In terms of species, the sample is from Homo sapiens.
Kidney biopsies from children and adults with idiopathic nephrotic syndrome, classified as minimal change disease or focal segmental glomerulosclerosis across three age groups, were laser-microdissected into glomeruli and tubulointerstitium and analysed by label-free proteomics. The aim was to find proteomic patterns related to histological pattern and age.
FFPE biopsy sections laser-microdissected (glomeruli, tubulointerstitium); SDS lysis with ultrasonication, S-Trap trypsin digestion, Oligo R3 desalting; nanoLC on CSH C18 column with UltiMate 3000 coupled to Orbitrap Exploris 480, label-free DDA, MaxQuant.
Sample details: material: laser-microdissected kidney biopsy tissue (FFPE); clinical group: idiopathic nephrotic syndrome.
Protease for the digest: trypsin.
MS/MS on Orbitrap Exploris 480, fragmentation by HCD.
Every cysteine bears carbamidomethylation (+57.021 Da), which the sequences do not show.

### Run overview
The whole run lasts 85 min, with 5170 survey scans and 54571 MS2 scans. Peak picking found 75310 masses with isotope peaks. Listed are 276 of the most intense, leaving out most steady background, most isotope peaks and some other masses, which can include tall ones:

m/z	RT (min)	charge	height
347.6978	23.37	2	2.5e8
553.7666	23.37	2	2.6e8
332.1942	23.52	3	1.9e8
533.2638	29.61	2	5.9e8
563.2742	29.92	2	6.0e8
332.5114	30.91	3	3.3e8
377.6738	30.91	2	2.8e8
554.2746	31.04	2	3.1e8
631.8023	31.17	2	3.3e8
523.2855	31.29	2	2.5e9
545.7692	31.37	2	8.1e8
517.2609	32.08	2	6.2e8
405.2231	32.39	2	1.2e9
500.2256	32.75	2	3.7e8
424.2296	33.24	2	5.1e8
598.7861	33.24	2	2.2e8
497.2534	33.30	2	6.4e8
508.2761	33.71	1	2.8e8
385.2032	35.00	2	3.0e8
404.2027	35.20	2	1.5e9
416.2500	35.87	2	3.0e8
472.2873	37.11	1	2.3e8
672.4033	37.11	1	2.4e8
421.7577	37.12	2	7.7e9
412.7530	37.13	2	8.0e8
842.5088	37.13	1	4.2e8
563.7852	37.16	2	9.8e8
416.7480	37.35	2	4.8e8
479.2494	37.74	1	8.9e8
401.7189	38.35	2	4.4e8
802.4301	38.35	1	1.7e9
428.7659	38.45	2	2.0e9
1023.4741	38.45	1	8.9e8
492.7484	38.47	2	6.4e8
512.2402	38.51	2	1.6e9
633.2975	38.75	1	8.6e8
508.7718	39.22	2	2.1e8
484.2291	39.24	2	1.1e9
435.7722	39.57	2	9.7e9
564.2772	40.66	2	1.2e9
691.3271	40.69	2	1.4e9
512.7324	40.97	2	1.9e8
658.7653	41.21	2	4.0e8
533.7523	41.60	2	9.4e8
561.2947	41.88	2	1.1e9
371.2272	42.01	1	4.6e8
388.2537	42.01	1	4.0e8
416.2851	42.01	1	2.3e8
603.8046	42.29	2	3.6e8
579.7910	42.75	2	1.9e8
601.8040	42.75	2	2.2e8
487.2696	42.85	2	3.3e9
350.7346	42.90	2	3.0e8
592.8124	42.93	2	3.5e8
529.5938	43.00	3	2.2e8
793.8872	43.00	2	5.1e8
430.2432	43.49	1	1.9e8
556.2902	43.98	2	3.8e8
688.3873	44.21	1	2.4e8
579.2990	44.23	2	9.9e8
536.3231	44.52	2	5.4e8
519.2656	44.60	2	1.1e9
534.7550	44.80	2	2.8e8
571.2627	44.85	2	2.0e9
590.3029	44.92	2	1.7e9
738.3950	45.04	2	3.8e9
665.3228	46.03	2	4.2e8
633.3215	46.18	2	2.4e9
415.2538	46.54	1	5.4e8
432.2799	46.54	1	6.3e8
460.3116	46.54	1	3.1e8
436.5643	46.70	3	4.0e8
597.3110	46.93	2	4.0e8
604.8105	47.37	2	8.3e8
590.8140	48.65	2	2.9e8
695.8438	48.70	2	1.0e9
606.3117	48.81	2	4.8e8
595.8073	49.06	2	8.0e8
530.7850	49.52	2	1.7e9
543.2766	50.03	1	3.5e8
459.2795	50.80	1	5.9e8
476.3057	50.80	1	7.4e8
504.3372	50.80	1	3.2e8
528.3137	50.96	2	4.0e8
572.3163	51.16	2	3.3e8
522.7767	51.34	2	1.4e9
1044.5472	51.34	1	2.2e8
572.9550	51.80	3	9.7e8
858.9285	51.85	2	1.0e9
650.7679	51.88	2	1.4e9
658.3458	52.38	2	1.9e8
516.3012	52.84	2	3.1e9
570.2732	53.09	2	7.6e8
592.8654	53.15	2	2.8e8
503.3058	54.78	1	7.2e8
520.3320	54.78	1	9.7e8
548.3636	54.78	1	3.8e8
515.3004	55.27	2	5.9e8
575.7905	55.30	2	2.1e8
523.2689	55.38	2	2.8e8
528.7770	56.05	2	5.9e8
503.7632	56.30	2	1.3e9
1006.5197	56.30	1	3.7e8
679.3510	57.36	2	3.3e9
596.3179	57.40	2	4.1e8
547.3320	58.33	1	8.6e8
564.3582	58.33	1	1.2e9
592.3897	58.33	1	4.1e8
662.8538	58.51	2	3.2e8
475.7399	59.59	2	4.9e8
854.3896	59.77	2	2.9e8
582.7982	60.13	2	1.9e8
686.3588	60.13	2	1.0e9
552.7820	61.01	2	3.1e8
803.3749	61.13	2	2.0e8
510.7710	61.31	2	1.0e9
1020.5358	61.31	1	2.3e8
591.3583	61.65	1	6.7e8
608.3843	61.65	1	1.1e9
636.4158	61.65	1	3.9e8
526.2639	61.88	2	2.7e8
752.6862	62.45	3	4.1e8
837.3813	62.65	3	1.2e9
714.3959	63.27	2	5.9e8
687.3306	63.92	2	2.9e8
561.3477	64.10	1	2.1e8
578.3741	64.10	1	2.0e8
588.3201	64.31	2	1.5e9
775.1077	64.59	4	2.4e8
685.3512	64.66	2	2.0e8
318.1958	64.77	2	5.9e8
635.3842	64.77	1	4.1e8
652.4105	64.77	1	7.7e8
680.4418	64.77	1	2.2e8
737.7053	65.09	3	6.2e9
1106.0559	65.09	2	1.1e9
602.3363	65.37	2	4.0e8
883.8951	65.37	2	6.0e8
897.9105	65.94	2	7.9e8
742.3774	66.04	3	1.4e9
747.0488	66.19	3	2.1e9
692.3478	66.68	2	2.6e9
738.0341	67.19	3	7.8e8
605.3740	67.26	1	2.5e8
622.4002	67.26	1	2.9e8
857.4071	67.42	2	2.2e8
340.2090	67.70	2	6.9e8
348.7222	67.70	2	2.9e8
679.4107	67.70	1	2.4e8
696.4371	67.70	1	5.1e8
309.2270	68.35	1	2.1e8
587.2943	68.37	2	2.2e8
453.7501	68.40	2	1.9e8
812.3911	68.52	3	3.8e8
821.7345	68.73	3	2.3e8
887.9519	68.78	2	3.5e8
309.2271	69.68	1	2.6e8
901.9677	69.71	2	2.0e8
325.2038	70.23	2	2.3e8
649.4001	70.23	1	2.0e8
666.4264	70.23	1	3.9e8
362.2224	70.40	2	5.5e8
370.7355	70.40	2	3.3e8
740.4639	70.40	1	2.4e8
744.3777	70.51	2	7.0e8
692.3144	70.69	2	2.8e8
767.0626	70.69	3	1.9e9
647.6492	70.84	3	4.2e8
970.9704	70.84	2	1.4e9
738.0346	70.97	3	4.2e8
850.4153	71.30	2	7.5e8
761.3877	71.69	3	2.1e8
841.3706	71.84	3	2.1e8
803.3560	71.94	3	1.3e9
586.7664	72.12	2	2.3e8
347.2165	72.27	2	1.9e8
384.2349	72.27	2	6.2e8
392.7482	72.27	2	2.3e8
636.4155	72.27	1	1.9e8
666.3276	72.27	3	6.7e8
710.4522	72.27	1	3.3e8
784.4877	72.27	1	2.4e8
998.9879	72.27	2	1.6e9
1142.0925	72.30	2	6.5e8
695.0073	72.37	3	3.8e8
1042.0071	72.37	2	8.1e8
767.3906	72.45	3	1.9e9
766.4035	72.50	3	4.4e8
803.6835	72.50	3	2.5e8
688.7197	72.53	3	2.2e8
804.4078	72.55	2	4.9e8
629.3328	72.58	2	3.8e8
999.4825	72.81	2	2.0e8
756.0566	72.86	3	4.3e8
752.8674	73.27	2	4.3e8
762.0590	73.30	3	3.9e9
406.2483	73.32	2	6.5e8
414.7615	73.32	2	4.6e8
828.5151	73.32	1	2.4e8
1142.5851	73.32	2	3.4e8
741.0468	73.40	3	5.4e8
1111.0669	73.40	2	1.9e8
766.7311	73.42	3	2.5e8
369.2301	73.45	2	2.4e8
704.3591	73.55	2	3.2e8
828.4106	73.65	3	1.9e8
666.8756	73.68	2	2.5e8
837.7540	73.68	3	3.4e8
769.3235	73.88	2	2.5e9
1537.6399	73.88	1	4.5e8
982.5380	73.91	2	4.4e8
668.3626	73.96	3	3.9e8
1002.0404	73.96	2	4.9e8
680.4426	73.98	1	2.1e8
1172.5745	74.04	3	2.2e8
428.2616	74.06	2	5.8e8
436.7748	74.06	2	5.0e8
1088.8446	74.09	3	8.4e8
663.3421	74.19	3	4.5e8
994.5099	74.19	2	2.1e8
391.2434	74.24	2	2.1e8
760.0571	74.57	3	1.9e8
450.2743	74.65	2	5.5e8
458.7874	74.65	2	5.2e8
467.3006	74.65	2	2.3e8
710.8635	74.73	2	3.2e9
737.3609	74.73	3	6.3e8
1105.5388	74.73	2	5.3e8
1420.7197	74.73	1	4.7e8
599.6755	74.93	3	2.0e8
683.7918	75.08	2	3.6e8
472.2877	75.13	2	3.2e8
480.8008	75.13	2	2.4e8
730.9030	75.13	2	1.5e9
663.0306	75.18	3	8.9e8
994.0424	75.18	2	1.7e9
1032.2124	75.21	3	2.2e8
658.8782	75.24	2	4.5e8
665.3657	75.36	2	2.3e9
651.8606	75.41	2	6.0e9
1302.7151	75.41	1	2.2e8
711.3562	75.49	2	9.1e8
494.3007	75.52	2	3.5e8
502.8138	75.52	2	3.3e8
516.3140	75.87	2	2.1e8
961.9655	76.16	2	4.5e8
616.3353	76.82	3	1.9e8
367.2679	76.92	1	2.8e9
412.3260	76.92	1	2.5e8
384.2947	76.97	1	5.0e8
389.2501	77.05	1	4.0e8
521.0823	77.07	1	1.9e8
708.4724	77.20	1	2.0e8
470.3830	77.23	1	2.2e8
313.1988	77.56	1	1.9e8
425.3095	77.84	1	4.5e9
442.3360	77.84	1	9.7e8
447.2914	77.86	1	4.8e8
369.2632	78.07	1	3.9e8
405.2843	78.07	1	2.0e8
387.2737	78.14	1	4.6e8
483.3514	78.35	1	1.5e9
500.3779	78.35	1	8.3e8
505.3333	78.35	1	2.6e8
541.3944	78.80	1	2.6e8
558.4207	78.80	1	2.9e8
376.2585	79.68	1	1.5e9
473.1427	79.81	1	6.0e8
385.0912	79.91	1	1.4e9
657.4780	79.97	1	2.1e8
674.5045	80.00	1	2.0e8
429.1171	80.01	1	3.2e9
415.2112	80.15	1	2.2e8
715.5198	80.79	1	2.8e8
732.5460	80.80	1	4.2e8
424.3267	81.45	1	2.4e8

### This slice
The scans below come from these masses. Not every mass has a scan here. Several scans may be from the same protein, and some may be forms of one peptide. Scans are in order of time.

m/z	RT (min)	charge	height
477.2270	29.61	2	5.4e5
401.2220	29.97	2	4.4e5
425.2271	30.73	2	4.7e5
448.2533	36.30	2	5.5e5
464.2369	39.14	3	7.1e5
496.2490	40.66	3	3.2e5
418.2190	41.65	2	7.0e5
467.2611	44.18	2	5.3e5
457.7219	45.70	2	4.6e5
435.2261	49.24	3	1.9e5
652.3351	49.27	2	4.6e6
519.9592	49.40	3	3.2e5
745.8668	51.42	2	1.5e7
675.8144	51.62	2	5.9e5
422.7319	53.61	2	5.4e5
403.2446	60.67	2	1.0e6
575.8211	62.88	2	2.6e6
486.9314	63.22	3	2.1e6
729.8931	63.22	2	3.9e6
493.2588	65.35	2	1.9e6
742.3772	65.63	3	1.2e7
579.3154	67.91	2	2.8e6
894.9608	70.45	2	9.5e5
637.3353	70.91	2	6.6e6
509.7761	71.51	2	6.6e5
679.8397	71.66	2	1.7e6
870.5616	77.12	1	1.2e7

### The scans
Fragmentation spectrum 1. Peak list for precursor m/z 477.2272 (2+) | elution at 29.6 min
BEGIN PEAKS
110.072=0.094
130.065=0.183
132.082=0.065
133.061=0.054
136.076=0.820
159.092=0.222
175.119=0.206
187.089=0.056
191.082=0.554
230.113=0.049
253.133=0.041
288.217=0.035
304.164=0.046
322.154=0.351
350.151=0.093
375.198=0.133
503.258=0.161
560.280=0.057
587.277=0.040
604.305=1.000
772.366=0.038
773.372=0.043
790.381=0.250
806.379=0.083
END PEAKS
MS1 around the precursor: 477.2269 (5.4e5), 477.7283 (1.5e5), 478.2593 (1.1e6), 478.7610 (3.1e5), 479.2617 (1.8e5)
Assigned peaks:
175.119: y1 +R
304.164: y2 +E
375.198: y3 +A
503.258: y4 +Q
604.305: y5 +T
790.381: y6 +W
350.151: b2 +YW
587.277: y5-NH3
322.154: a2
230.113: int(TQ)
136.076: Imm-Y
159.092: Imm-W
Putative peptide: YWTQAER (99%)
Source protein: Xaa-Pro aminopeptidase 2 (XPNPEP2, O43895)

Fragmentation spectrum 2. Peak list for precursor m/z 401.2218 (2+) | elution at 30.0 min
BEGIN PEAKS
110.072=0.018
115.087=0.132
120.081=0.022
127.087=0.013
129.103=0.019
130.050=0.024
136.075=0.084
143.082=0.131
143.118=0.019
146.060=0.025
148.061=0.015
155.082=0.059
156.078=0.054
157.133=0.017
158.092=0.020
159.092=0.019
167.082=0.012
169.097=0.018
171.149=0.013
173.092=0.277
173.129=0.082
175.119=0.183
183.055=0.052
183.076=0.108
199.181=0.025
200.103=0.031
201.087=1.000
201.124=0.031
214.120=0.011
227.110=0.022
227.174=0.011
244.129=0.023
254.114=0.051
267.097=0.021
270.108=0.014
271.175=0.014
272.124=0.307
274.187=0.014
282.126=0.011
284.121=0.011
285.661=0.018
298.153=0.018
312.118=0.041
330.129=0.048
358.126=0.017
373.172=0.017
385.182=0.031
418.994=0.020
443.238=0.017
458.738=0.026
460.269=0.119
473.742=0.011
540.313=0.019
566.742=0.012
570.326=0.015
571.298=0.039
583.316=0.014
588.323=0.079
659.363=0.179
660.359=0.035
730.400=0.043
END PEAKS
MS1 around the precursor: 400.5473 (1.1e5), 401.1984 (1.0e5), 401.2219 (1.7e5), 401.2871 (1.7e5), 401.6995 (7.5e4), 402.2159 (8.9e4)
Assigned peaks:
175.119: y1 +R
274.187: y2 +V
460.269: y3 +W
588.323: y4 +Q
659.363: y5 +A
730.400: y6 +A
143.082: b2 +AA
214.120: b3 +A
158.092: y1-NH3
443.238: y3-NH3
571.298: y4-NH3
115.087: a2
159.092: Imm-W
Putative peptide: AAAQWVR (99%)
Source protein: Short-chain dehydrogenase/reductase family 9C member 7 (SDR9C7, Q8NEX9)

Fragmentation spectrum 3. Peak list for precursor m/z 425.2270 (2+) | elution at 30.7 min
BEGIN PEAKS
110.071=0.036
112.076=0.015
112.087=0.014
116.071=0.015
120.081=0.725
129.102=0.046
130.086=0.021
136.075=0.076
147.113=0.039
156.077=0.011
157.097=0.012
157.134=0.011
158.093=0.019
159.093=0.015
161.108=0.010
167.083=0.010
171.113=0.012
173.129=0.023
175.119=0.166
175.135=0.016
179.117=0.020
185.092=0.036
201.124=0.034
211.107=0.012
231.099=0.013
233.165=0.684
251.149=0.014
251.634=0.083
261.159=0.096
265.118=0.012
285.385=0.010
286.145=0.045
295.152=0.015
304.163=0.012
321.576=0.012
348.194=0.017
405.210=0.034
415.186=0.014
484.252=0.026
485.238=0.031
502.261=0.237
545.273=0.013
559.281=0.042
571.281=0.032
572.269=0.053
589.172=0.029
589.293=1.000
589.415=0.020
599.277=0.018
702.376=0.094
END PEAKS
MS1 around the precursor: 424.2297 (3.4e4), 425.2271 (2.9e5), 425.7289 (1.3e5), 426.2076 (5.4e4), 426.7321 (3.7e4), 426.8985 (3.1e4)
Assigned peaks:
175.119: y1 +R
304.163: y2 +E
405.210: y3 +T
502.261: y4 +P
251.634: y4^2
589.293: y5 +S
295.152: y5^2
702.376: y6 +I
261.159: b2 +FI
348.194: b3 +S
158.093: y1-NH3
484.252: y4-H2O
485.238: y4-NH3
571.281: y5-H2O
572.269: y5-NH3
286.145: y5-H2O^2
233.165: a2
157.097: int(SP-CO)
167.083: int(SP-H2O)
173.129: int(IS-CO)
185.092: int(SP)
201.124: int(IS)
231.099: int(TE)
112.087: Imm-R-NH3
120.081: Imm-F
Putative peptide: FISPTER (99%)
Source protein: 2,4-dienoyl-CoA reductase [(3E)-enoyl-CoA-producing], mitochondrial (DECR1, Q16698)

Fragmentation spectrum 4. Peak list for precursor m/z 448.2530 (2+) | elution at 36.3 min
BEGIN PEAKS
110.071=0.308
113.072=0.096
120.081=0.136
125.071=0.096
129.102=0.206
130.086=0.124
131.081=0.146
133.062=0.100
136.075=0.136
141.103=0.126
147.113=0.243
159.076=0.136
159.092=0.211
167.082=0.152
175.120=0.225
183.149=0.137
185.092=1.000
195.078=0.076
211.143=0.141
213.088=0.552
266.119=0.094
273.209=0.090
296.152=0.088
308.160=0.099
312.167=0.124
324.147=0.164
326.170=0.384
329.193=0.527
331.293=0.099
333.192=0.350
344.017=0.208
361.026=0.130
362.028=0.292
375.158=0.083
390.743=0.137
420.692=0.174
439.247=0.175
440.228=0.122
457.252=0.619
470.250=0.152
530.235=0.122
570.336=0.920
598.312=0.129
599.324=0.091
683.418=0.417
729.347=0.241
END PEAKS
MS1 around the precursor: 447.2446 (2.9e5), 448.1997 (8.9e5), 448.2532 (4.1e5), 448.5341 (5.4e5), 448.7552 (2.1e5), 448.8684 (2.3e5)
Assigned peaks:
175.120: y1 +R
329.193: y3 +PG
457.252: y4 +Q
570.336: y5 +L
683.418: y6 +L
390.743: y7^2 +P
213.088: b2 +DP
326.170: b3 +L
439.247: b4 +L
312.167: y3-NH3
440.228: y4-NH3
195.078: b2-H2O
308.160: b3-H2O
185.092: a2
183.149: int(PL-CO)
211.143: int(PL)
Putative peptide: DPLLQPGR (99%)
Source protein: D-amino-acid oxidase (DAO, P14920)

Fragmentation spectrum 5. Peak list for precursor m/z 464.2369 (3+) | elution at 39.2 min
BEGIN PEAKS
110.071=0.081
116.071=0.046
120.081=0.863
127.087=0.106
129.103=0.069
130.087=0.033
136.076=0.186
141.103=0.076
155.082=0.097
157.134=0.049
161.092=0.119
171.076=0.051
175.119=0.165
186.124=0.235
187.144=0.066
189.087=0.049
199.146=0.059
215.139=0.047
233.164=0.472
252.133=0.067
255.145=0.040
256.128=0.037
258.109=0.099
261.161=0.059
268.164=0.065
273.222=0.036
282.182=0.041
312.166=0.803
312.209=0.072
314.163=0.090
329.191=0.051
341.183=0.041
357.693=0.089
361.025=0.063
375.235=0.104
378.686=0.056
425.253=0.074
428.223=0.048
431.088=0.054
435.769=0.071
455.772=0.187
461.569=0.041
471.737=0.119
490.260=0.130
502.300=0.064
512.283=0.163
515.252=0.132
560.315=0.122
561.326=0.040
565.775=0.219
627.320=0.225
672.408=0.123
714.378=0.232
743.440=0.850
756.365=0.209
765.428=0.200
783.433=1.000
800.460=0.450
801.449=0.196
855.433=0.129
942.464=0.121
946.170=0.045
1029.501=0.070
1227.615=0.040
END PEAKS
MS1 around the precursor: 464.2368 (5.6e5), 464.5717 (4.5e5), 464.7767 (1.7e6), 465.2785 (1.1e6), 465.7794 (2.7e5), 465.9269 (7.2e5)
Assigned peaks:
175.119: y1 +R
375.235: y3 +SI
490.260: y4 +D
627.320: y5 +H
314.163: y5^2
756.365: y6 +E
378.686: y6^2
855.433: y7 +V
428.223: y7^2
942.464: y8 +S
471.737: y8^2
1029.501: y9 +S
515.252: y9^2
565.775: y10^2 +T
261.161: b2 +FI
233.164: a2
110.071: Imm-H
120.081: Imm-F
Putative peptide: FITSSVEHDSIR (99%)
Source protein: Selenocysteine lyase (SCLY, Q96I15)

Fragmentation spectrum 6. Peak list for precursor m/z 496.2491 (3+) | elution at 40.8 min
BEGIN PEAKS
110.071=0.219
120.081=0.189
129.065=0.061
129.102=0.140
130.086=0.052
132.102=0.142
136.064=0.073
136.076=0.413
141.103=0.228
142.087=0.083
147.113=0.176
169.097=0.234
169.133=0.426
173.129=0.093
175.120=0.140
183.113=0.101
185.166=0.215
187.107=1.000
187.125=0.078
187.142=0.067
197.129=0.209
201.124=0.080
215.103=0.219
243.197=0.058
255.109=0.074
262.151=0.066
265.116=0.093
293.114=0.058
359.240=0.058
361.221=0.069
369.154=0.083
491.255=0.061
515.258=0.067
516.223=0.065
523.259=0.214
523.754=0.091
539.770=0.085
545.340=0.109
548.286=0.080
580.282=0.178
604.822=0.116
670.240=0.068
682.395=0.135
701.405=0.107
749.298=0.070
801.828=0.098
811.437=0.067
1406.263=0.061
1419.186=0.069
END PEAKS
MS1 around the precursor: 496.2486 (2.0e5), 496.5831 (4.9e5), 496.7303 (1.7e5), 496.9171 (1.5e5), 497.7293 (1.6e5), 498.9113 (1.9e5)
Assigned peaks:
175.120: y1 +R
262.151: y2 +S
361.221: y3 +V
545.340: y5 +AI
682.395: y6 +H
811.437: y7 +E
523.259: y9^2 +SM[+15.9949]
580.282: y10^2 +N
215.103: b2 +DV
187.107: a2
110.071: Imm-H
Putative peptide: DVINSM[+15.9949]EHAIVSR (99%)
Source protein: Short-chain dehydrogenase/reductase family 9C member 7 (SDR9C7, Q8NEX9)

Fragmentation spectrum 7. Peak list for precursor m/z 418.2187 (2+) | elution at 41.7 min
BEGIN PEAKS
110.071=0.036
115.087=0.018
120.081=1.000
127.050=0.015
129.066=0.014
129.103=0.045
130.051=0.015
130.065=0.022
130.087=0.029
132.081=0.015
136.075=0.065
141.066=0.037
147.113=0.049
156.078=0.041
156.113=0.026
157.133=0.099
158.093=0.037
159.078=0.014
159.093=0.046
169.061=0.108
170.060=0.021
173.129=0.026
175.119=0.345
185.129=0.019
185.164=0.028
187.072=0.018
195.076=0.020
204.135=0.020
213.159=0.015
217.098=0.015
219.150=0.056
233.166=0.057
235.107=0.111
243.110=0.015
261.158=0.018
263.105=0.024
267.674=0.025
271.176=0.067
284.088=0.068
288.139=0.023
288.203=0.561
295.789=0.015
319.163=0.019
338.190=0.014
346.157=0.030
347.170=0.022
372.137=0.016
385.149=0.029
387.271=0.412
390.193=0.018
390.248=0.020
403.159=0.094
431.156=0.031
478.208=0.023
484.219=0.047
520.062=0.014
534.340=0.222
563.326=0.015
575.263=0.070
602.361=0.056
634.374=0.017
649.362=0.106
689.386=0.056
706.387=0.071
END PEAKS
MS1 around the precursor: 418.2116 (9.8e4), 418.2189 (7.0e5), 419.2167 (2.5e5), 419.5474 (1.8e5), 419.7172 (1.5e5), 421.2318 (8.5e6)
Assigned peaks:
175.119: y1 +R
288.203: y2 +L
387.271: y3 +V
534.340: y4 +F
267.674: y4^2
649.362: y5 +D
706.387: y6 +G
187.072: b2 +EG
158.093: y1-NH3
271.176: y2-NH3
169.061: b2-H2O
284.088: b3-H2O
431.156: b4-H2O
159.078: a2
185.164: int(VL-CO)
213.159: int(VL)
120.081: Imm-F
Putative peptide: EGDFVLR (99%)
Source protein: Calpain-1 catalytic subunit (CAPN1, P07384)

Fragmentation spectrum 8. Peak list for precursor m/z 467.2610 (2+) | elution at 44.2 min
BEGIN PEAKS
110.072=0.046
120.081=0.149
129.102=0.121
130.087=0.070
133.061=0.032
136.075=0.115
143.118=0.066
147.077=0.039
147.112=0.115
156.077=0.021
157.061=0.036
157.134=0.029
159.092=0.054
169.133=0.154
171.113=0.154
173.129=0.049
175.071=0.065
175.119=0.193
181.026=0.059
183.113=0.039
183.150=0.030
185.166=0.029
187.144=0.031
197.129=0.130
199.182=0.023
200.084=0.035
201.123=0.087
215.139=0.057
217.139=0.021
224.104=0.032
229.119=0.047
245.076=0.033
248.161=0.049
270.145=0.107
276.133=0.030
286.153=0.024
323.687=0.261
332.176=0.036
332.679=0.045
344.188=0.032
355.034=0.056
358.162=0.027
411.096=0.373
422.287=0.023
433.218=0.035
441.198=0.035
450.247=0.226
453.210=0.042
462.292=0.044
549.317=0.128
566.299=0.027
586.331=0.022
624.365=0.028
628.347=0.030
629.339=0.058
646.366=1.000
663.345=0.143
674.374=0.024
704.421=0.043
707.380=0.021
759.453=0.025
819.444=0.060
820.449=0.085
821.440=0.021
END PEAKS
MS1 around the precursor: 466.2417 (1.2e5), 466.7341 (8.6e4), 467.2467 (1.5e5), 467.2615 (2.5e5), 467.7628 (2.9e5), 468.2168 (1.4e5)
Assigned peaks:
175.119: y1 +R
450.247: y3 +FQ
549.317: y4 +V
646.366: y5 +P
323.687: y5^2
759.453: y6 +I
175.071: b2 +SS
286.153: y2-NH3
433.218: y3-NH3
629.339: y5-NH3
157.061: b2-H2O
270.145: b3-H2O
147.077: a2
169.133: int(PV-CO)
173.129: int(SI-CO)
183.113: int(SI-H2O)
197.129: int(PV)
201.123: int(SI)
276.133: int(FQ)
120.081: Imm-F
Putative peptide: SSIPVFQR (99%)
Source protein: Neutral alpha-glucosidase AB (GANAB, Q14697)

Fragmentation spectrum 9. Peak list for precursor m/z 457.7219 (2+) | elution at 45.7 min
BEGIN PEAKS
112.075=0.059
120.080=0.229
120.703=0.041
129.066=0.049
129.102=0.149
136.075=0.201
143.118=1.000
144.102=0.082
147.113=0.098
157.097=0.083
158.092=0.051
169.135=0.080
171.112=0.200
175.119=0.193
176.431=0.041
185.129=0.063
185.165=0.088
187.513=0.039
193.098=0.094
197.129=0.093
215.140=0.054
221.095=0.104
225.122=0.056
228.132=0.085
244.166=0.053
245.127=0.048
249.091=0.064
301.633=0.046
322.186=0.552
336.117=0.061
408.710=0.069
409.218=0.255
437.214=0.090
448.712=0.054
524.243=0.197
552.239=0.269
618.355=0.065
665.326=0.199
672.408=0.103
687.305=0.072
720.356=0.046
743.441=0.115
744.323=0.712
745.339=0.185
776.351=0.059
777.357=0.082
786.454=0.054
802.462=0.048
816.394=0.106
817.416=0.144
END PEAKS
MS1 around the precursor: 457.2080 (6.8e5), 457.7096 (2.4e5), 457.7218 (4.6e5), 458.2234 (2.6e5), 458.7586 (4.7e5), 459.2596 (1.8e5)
Assigned peaks:
175.119: y1 +R
409.218: y3 +FS
524.243: y4 +D
687.305: y5 +Y
744.323: y6 +G
171.112: b2 +GL
228.132: b3 +G
158.092: y1-NH3
245.127: y2-NH3
143.118: a2
448.712: prec-H2O^2
336.117: int(GYD)
120.080: Imm-F
136.075: Imm-Y
Putative peptide: GLGYDFSR (98%)
Source protein: Solute carrier family 12 member 1 (SLC12A1, Q13621)

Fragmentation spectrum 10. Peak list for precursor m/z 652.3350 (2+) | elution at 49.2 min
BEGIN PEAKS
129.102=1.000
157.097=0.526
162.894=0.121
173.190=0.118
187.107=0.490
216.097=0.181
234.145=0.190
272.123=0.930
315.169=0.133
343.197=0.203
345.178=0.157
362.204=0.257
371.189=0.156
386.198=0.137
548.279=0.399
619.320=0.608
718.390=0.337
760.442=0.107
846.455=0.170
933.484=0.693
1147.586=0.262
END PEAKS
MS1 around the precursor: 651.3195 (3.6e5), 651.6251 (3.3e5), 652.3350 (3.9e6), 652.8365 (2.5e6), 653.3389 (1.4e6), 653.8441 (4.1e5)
Assigned peaks:
234.145: y2 +SK
362.204: y3 +Q
548.279: y4 +W
619.320: y5 +A
718.390: y6 +V
846.455: y7 +Q
933.484: y8 +S
1147.586: y10 +DV
157.097: b2 +GV
272.123: b3 +D
371.189: b4 +V
345.178: y3-NH3
129.102: a2
343.197: a4
187.107: int(VS)
216.097: int(SQ)
315.169: int(VSQ)
Putative peptide: GVDVSQVAWQSK (99%)
Source protein: Ketohexokinase (KHK, P50053)

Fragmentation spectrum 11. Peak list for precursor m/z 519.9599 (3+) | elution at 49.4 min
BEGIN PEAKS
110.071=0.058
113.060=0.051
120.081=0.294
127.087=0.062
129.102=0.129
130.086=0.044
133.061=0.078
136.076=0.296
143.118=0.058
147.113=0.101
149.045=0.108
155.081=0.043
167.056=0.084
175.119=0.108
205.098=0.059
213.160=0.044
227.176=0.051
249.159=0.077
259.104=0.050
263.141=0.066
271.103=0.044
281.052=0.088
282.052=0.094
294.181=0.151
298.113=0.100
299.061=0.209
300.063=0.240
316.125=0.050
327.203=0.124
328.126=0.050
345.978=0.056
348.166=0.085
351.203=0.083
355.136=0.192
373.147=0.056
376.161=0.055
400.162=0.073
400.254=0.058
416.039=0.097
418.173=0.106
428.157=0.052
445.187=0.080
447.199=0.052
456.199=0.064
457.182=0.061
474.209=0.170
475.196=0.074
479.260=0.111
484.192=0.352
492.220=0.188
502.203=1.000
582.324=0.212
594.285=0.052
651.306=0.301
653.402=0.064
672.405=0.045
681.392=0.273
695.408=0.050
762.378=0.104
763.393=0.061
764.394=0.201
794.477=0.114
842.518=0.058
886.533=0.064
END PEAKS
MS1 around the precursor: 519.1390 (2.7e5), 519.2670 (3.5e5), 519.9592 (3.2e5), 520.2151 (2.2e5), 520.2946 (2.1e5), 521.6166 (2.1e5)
Assigned peaks:
147.113: y1 +K
294.181: y2 +F
351.203: y3 +G
479.260: y5 +GA
594.285: y6 +D
651.306: y7 +G
764.394: y8 +I
582.324: b5
681.392: b6 +V
794.477: b7 +L
129.102: y1-H2O
130.086: y1-NH3
653.402: a6
327.203: int(NVL)
695.408: int(PK[+14.0157]ENVL)
120.081: Imm-F
Putative peptide: VPK[+14.0157]ENVLIGDGAGFK (50%); or VPKE[+14.0157]NVLIGDGAGFK (35%)
The peaks do not settle the modification site.
Source protein: Medium-chain specific acyl-CoA dehydrogenase, mitochondrial (ACADM, P11310)

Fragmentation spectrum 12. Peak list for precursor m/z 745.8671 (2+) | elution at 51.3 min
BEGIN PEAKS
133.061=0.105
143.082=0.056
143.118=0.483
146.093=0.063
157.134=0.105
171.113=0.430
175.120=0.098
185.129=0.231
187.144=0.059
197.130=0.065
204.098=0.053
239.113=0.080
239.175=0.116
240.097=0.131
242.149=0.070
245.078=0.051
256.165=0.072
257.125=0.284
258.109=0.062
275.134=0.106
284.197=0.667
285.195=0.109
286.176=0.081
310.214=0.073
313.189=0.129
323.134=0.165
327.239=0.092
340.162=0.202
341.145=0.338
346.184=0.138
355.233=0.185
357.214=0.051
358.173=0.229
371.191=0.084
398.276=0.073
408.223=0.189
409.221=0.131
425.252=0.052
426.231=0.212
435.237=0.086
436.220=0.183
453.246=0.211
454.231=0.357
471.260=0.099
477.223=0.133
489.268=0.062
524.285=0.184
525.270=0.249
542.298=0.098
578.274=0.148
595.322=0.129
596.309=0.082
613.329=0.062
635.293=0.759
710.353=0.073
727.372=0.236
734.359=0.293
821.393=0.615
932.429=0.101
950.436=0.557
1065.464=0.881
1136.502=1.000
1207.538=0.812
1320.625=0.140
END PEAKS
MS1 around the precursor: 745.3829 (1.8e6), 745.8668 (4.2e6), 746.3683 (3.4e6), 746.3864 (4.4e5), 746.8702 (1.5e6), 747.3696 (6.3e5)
Assigned peaks:
175.120: y1 +R
346.184: y3 +GN
477.223: y4 +M
578.274: y5 +T
635.293: y6 +G
734.359: y7 +V
821.393: y8 +S
950.436: y9 +E
1065.464: y10 +D
1136.502: y11 +A
1207.538: y12 +A
1320.625: y13 +L
171.113: b2 +GI
284.197: b3 +L
355.233: b4 +A
932.429: y9-H2O
143.118: a2
327.239: a4
143.082: int(AA)
157.134: int(LA-CO)
185.129: int(LA)
245.078: int(DE)
256.165: int(LAA)
258.109: int(AAD)
371.191: int(LAAD)
Putative peptide: GILAADESVGTMGNR (99%)
Source protein: Fructose-bisphosphate aldolase B (ALDOB, P05062)

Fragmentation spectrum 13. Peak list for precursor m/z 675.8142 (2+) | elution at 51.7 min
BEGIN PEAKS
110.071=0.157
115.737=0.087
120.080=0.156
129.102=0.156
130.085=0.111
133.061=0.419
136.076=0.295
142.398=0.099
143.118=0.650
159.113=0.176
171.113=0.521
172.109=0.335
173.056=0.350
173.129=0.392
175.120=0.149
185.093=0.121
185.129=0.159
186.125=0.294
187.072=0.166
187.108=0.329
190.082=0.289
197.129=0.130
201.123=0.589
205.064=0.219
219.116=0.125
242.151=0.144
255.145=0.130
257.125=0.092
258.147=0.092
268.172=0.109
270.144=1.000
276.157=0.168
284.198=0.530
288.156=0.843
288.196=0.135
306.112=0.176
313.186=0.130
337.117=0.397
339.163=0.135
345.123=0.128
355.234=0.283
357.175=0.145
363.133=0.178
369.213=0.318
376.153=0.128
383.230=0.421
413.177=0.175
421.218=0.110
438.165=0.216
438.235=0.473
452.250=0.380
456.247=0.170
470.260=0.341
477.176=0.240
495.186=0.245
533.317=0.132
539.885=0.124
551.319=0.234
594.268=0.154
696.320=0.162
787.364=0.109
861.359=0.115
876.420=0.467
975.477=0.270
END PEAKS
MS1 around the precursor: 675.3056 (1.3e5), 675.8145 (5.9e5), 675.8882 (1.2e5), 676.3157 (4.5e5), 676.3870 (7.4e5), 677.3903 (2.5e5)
Compared with scan 12, this peptide measures about 140.11 Da lighter. Shared peaks include scan 12's b2, b3 and b4. Moved by the same mass: scan 12's y4 to 337.117 (y3 here), y5 to 438.165 (y4 here), y6 to 495.186 (y5 here).
Assigned peaks:
133.061: y1 +N
190.082: y2 +G
337.117: y3 +M[+15.9949]
438.165: y4 +T
495.186: y5 +G
171.113: b2 +GI
284.198: b3 +L
355.234: b4 +A
173.056: y2-NH3
477.176: y5-H2O
861.359: y9-CH4SO
143.118: a2
306.112: int(GTM[+15.9949])
363.133: int(GTM[+15.9949]G)
Putative peptide: GILAADESVGTM[+15.9949]GN (98%)
Source protein: Fructose-bisphosphate aldolase B (ALDOB, P05062)

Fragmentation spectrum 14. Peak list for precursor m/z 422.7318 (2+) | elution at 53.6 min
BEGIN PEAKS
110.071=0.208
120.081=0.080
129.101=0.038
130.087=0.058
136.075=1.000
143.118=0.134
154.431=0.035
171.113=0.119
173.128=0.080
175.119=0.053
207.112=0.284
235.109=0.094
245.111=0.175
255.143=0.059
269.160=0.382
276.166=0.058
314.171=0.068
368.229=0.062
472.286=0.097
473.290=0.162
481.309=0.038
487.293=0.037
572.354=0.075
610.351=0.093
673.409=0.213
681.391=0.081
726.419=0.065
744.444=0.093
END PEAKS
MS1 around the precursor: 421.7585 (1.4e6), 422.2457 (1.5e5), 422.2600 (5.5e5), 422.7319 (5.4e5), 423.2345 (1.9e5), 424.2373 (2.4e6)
Assigned peaks:
269.160: y2 +HL
368.229: y3 +V
481.309: y4 +I
610.351: y5 +E
681.391: y6 +A
235.109: b2 +YA
207.112: a2
314.171: int(AEI)
110.071: Imm-H
136.075: Imm-Y
Putative peptide: YAEIVHL (99%)
Source protein: V-type proton ATPase subunit B, brain isoform (ATP6V1B2, P21281)

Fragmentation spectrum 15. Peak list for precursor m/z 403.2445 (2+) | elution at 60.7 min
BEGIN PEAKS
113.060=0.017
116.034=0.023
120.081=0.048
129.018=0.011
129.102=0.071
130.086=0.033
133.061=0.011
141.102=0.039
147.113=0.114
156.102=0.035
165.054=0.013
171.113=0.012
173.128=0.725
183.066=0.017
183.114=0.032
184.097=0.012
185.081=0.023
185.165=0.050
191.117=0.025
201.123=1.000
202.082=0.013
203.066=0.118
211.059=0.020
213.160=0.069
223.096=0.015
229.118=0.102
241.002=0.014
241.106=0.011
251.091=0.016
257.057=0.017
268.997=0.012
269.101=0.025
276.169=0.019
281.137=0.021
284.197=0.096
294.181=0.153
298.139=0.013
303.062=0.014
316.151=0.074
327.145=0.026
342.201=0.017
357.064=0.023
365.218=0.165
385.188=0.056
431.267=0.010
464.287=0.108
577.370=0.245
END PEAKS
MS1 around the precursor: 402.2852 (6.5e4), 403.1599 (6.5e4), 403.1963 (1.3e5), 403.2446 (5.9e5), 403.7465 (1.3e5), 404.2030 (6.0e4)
Assigned peaks:
147.113: y1 +K
294.181: y2 +F
365.218: y3 +A
464.287: y4 +V
577.370: y5 +L
229.118: b2 +DI
342.201: b3 +L
129.102: y1-H2O
130.086: y1-NH3
276.169: y2-H2O
201.123: a2
171.113: int(VA)
185.165: int(LV-CO)
213.160: int(LV)
284.197: int(LVA)
431.267: int(LVAF)
120.081: Imm-F
Putative peptide: DILVAFK (98%)
Source protein: Proactivator polypeptide-like 1 (PSAPL1, Q6NUJ1)

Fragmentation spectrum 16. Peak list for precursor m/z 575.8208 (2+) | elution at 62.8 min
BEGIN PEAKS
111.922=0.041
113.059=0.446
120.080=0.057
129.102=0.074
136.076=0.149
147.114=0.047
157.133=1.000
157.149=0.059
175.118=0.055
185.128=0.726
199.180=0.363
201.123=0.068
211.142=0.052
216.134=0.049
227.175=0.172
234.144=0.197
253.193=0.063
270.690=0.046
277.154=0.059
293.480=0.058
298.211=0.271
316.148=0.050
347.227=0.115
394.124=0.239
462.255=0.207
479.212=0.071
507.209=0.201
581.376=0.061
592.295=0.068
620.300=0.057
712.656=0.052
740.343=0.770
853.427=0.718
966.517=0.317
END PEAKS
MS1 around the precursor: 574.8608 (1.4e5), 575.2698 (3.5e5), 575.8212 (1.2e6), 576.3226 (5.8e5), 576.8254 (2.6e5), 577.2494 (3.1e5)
Assigned peaks:
147.114: y1 +K
234.144: y2 +S
347.227: y3 +L
462.255: y4 +D
740.343: y6 +YD
853.427: y7 +I
966.517: y8 +I
185.128: b2 +AL
298.211: b3 +I
129.102: y1-H2O
216.134: y2-H2O
157.133: a2
199.180: int(LI-CO)
201.123: int(LS)
227.175: int(LI)
277.154: int(IY)
316.148: int(DLS)
394.124: int(YDD)
507.209: int(IYDD)
136.076: Imm-Y
Putative peptide: ALIIYDDLSK (99%)
Source protein: ATP synthase F(1) complex subunit alpha, mitochondrial (ATP5F1A, P25705)

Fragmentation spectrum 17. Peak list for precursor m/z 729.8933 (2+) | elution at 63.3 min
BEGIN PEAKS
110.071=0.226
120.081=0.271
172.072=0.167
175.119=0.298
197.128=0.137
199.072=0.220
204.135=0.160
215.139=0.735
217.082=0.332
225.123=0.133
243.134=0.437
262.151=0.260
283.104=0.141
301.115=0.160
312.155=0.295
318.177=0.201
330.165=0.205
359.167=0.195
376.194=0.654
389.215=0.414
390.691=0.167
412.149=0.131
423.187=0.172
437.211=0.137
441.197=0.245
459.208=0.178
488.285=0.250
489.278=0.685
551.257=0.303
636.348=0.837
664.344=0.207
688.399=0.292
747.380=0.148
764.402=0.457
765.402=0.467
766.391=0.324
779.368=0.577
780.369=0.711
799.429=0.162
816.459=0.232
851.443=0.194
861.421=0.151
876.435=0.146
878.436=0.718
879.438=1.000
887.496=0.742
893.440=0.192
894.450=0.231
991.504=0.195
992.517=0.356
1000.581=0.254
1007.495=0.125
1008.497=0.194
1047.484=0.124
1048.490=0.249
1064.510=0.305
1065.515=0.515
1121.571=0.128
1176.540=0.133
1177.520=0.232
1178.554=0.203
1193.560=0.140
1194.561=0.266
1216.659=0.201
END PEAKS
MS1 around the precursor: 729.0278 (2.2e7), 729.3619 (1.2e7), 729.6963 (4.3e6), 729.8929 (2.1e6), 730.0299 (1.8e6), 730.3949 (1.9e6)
Assigned peaks:
204.135: y2 +GK
318.177: y3 +N
389.215: y4 +A
488.285: y5 +V
688.399: y7 +SI
816.459: y8 +Q
887.496: y9 +A
1000.581: y10 +I
1216.659: y12 +SE
243.134: b2 +EL
330.165: b3 +S
459.208: b4 +E
799.429: y8-NH3
225.123: b2-H2O
312.155: b3-H2O
441.197: b4-H2O
215.139: a2
Putative peptide: ELSEIAQSIVANGK (99%)
Source protein: Fructose-bisphosphate aldolase B (ALDOB, P05062)

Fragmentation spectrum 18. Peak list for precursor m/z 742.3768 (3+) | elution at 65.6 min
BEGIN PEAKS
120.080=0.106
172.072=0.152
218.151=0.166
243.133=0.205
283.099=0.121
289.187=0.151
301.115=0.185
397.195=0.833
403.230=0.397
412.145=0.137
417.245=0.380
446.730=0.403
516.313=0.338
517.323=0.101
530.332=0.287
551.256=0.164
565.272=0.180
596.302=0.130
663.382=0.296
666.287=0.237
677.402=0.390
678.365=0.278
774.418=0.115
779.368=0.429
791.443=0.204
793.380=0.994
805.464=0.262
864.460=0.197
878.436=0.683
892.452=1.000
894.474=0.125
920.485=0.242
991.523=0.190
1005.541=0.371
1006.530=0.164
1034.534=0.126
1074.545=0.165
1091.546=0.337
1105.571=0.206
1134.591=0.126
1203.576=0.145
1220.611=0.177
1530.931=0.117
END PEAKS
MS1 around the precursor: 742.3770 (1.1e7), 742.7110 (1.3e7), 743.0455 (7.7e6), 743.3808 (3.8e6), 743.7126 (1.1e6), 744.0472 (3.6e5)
Assigned peaks:
218.151: y2 +AK
289.187: y3 +A
403.230: y4 +N
516.313: y5 +I
663.382: y6 +F
791.443: y7 +Q
920.485: y8 +E
1034.534: y9 +N
1091.546: y10 +G
1220.611: y11 +E
551.256: b5
793.380: b7 +IE
397.195: b7^2
892.452: b8 +V
446.730: b8^2
1005.541: b9 +L
1134.591: b10 +E
596.302: b11^2 +G
774.418: y7-NH3
1203.576: y11-NH3
864.460: a8
172.072: int(GN)
243.133: int(IE)
301.115: int(EGN)
120.080: Imm-F
Putative peptide: LGEHNIEVLEGNEQFINAAK (99%)
Source protein: Serine protease 1 (PRSS1, P07477) (or a close relative)

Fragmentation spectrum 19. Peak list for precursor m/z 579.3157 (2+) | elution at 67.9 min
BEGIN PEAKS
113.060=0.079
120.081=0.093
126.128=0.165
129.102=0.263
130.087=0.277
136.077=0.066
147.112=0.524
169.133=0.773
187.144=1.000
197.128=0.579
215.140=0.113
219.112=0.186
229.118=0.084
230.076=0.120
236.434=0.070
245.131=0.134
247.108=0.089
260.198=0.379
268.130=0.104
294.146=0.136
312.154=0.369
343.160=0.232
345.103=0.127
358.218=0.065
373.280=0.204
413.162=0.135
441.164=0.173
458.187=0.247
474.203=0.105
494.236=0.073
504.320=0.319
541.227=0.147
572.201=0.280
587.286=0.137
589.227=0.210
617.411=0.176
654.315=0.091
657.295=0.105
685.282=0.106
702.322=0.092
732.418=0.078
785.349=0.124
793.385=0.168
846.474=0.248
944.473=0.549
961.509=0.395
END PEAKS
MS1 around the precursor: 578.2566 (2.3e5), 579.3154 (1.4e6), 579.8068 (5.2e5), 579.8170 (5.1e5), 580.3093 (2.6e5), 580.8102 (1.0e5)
Assigned peaks:
147.112: y1 +K
260.198: y2 +I
373.280: y3 +L
504.320: y4 +M
617.411: y5 +I
732.418: y6 +D
846.474: y7 +N
215.140: b2 +TL
312.154: b3 +N[-17.0265]
541.227: b5 +ND
654.315: b6 +I
785.349: b7 +M
129.102: y1-H2O
130.087: y1-NH3
197.128: b2-H2O
294.146: b3-H2O
187.144: a2
229.118: int(DI)
230.076: int(ND)
245.131: int(IM)
343.160: int(NDI)
358.218: int(IML)
474.203: int(NDIM)
Putative peptide: TLN[-17.0265]NDIMLIK (90%)
Source protein: Serine protease 1 (PRSS1, P07477)

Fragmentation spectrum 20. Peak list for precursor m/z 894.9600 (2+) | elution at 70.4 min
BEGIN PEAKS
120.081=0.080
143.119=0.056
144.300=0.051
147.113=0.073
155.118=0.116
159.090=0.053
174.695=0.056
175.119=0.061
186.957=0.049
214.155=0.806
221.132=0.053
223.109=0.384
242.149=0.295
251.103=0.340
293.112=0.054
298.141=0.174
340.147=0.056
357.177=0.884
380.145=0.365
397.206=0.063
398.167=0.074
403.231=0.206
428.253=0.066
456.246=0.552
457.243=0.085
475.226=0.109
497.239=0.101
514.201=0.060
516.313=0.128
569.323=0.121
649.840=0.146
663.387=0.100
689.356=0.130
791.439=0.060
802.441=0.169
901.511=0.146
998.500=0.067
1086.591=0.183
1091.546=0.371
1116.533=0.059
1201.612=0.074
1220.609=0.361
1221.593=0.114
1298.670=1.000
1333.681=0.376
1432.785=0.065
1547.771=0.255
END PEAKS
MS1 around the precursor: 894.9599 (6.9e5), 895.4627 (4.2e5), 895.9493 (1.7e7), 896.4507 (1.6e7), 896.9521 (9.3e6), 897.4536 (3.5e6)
Compared with scan 18, the neutral mass is about 436.20 Da lighter. The peaks in common include scan 18's y4, y5, y6, y7, y10 and y11. Shifted by that mass: that scan's b7 to 357.177 (b3 here), b8 to 456.246 (b4 here).
Assigned peaks:
147.113: y1 +K
403.231: y4 +NAA
516.313: y5 +I
663.387: y6 +F
791.439: y7 +Q
1091.546: y10 +GNE
1220.609: y11 +E
1333.681: y12 +L
357.177: b3 +NIE
456.246: b4 +V
569.323: b5 +L
340.147: b3-NH3
428.253: a4
120.081: Imm-F
Putative peptide: NIEVLEGNEQFINAAK (99%)
Source protein: Serine protease 1 (PRSS1, P07477) (or a close relative)

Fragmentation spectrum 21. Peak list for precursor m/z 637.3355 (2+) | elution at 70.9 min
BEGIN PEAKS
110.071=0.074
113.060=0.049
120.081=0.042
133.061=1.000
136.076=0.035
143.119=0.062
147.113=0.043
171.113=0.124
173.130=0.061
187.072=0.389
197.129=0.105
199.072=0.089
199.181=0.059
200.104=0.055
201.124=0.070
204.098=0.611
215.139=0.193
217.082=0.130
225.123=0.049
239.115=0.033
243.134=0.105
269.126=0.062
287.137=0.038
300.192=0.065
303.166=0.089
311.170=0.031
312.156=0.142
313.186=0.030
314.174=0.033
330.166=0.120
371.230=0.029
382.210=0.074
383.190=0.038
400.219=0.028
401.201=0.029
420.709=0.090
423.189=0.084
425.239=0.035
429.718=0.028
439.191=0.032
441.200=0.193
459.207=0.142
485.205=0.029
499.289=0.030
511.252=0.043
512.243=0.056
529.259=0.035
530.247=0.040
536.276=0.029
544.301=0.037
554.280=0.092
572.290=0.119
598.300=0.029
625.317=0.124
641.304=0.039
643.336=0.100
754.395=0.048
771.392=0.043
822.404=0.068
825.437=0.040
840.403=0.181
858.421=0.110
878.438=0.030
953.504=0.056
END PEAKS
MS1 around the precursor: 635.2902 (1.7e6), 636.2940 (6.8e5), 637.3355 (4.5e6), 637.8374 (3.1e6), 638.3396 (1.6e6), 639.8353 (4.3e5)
Against scan 17, the neutral mass is about 185.12 Da lighter. Shared peaks include scan 17's b2, b3 and b4. Shifted by that mass: scan 17's y3 to 133.061 (y1 here), y4 to 204.098 (y2 here), y5 to 303.166 (y3 here).
Assigned peaks:
133.061: y1 +N
204.098: y2 +A
303.166: y3 +V
243.134: b2 +EL
330.166: b3 +S
459.207: b4 +E
572.290: b5 +I
643.336: b6 +A
771.392: b7 +Q
858.421: b8 +S
187.072: y2-NH3
225.123: b2-H2O
312.156: b3-H2O
441.200: b4-H2O
554.280: b5-H2O
625.317: b6-H2O
840.403: b8-H2O
215.139: a2
544.301: a5
143.119: int(VA-CO)
171.113: int(VA)
173.130: int(LS-CO)
199.072: int(SE-H2O)
200.104: int(AQ)
201.124: int(LS)
217.082: int(SE)
269.126: int(AQS-H2O)
287.137: int(AQS)
300.192: int(SIV)
313.186: int(IAQ)
314.174: int(EIA)
371.230: int(SIVA)
400.219: int(IAQS)
401.201: int(SEIA)
Putative peptide: ELSEIAQSIVAN (99%)
Source protein: Fructose-bisphosphate aldolase B (ALDOB, P05062)

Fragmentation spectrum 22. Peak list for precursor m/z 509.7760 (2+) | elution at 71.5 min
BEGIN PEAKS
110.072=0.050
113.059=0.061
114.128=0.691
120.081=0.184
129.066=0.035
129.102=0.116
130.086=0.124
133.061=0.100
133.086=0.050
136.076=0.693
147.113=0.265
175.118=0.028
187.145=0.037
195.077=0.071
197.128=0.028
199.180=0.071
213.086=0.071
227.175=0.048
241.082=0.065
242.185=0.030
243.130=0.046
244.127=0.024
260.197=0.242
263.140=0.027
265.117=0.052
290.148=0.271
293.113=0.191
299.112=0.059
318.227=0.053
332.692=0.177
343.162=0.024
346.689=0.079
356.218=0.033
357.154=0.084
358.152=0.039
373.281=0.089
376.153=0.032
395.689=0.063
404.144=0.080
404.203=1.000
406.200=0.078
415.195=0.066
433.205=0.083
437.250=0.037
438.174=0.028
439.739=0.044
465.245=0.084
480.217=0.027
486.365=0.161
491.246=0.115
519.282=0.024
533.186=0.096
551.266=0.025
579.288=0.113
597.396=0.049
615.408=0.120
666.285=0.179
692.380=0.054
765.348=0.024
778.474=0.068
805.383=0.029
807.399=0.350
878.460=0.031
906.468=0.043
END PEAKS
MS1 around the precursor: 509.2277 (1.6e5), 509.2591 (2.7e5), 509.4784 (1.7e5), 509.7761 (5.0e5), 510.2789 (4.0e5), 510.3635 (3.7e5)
Assigned peaks:
147.113: y1 +K
260.197: y2 +I
373.281: y3 +I
486.365: y4 +L
615.408: y5 +E
778.474: y6 +Y
241.082: b2 +[-17.0265]-QE
404.144: b3 +Y
533.186: b4 +E
129.102: y1-H2O
130.086: y1-NH3
242.185: y2-H2O
597.396: y5-H2O
213.086: a2
376.153: a3
356.218: int(ELI)
406.200: int(YEL)
519.282: int(YELI)
136.076: Imm-Y
Putative peptide: [-17.0265]-QEYELIIK (99%)
Source protein: Keratin, type I cytoskeletal 23 (KRT23, Q9C075) (or a close relative), a common contaminant

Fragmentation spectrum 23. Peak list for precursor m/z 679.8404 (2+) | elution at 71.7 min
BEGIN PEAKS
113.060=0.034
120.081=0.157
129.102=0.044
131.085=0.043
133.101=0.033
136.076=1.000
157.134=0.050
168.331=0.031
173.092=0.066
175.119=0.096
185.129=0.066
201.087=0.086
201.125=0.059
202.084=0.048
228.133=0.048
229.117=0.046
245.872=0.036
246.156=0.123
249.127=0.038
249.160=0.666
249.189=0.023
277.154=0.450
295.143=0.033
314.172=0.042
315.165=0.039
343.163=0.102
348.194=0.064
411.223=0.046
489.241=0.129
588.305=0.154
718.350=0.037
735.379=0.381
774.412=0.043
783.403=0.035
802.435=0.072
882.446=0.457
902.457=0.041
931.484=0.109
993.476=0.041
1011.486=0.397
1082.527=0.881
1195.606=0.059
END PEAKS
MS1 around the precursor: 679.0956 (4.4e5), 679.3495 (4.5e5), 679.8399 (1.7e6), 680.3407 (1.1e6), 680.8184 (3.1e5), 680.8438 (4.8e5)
Assigned peaks:
175.119: y1 +R
246.156: y2 +A
489.241: y4 +NE
588.305: y5 +V
735.379: y6 +F
882.446: y7 +F
1011.486: y8 +E
1082.527: y9 +A
1195.606: y10 +L
277.154: b2 +YL
348.194: b3 +A
718.350: y6-NH3
993.476: y8-H2O
249.160: a2
157.134: int(LA-CO)
173.092: int(AE-CO)
185.129: int(LA)
201.087: int(AE)
295.143: int(FF)
314.172: int(LAE)
343.163: int(VNE)
120.081: Imm-F
136.076: Imm-Y
Putative peptide: YLAEFFVNEAR (99%)
Source protein: Gamma-glutamyl hydrolase (GGH, Q92820)

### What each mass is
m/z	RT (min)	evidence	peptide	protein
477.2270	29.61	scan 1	YWTQAER	XPNPEP2
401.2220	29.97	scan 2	AAAQWVR	SDR9C7
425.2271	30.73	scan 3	FISPTER	DECR1
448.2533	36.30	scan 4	DPLLQPGR	DAO
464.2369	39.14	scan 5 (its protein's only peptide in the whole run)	FITSSVEHDSIR	SCLY (rests on one peptide)
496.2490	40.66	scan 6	DVINSM[+15.9949]EHAIVSR	SDR9C7
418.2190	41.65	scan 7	EGDFVLR	CAPN1
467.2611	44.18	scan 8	SSIPVFQR	GANAB
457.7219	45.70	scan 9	GLGYDFSR	SLC12A1
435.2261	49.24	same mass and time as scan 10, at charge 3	GVDVSQVAWQSK	KHK
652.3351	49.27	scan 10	GVDVSQVAWQSK	KHK
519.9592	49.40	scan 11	VPK[+14.0157]ENVLIGDGAGFK (site uncertain)	ACADM
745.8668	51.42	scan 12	GILAADESVGTMGNR	ALDOB
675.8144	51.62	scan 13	GILAADESVGTM[+15.9949]GN	ALDOB
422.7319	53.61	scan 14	YAEIVHL	ATP6V1B2
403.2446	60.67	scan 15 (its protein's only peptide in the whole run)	DILVAFK	PSAPL1 (rests on one peptide)
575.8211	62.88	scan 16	ALIIYDDLSK	ATP5F1A
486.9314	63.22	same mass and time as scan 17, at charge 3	ELSEIAQSIVANGK	ALDOB
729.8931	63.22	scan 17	ELSEIAQSIVANGK	ALDOB
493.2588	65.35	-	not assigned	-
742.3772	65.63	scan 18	LGEHNIEVLEGNEQFINAAK	PRSS1 (or a close relative)
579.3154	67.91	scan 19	TLN[-17.0265]NDIMLIK	PRSS1
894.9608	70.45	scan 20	NIEVLEGNEQFINAAK	PRSS1 (or a close relative)
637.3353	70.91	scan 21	ELSEIAQSIVAN	ALDOB
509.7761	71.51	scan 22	[-17.0265]-QEYELIIK	KRT23 (or a close relative), a contaminant
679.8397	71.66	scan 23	YLAEFFVNEAR	GGH
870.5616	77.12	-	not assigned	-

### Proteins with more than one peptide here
- Scans 2 and 6: 2 peptides of Short-chain dehydrogenase/reductase family 9C member 7 (SDR9C7, Q8NEX9). These scans cover residues 88-94 and 259-271 of its 313 residues.
- Scans 12, 13, 17 and 21: 4 peptides of Fructose-bisphosphate aldolase B (ALDOB, P05062). These scans cover residues 15-43 of its 364 residues.
- Scans 18, 19 and 20: 3 peptides of Serine protease 1 (PRSS1, P07477). These scans cover residues 73-92 and 103-112 of its 247 residues. 2 of the peptides could also come from a close relative.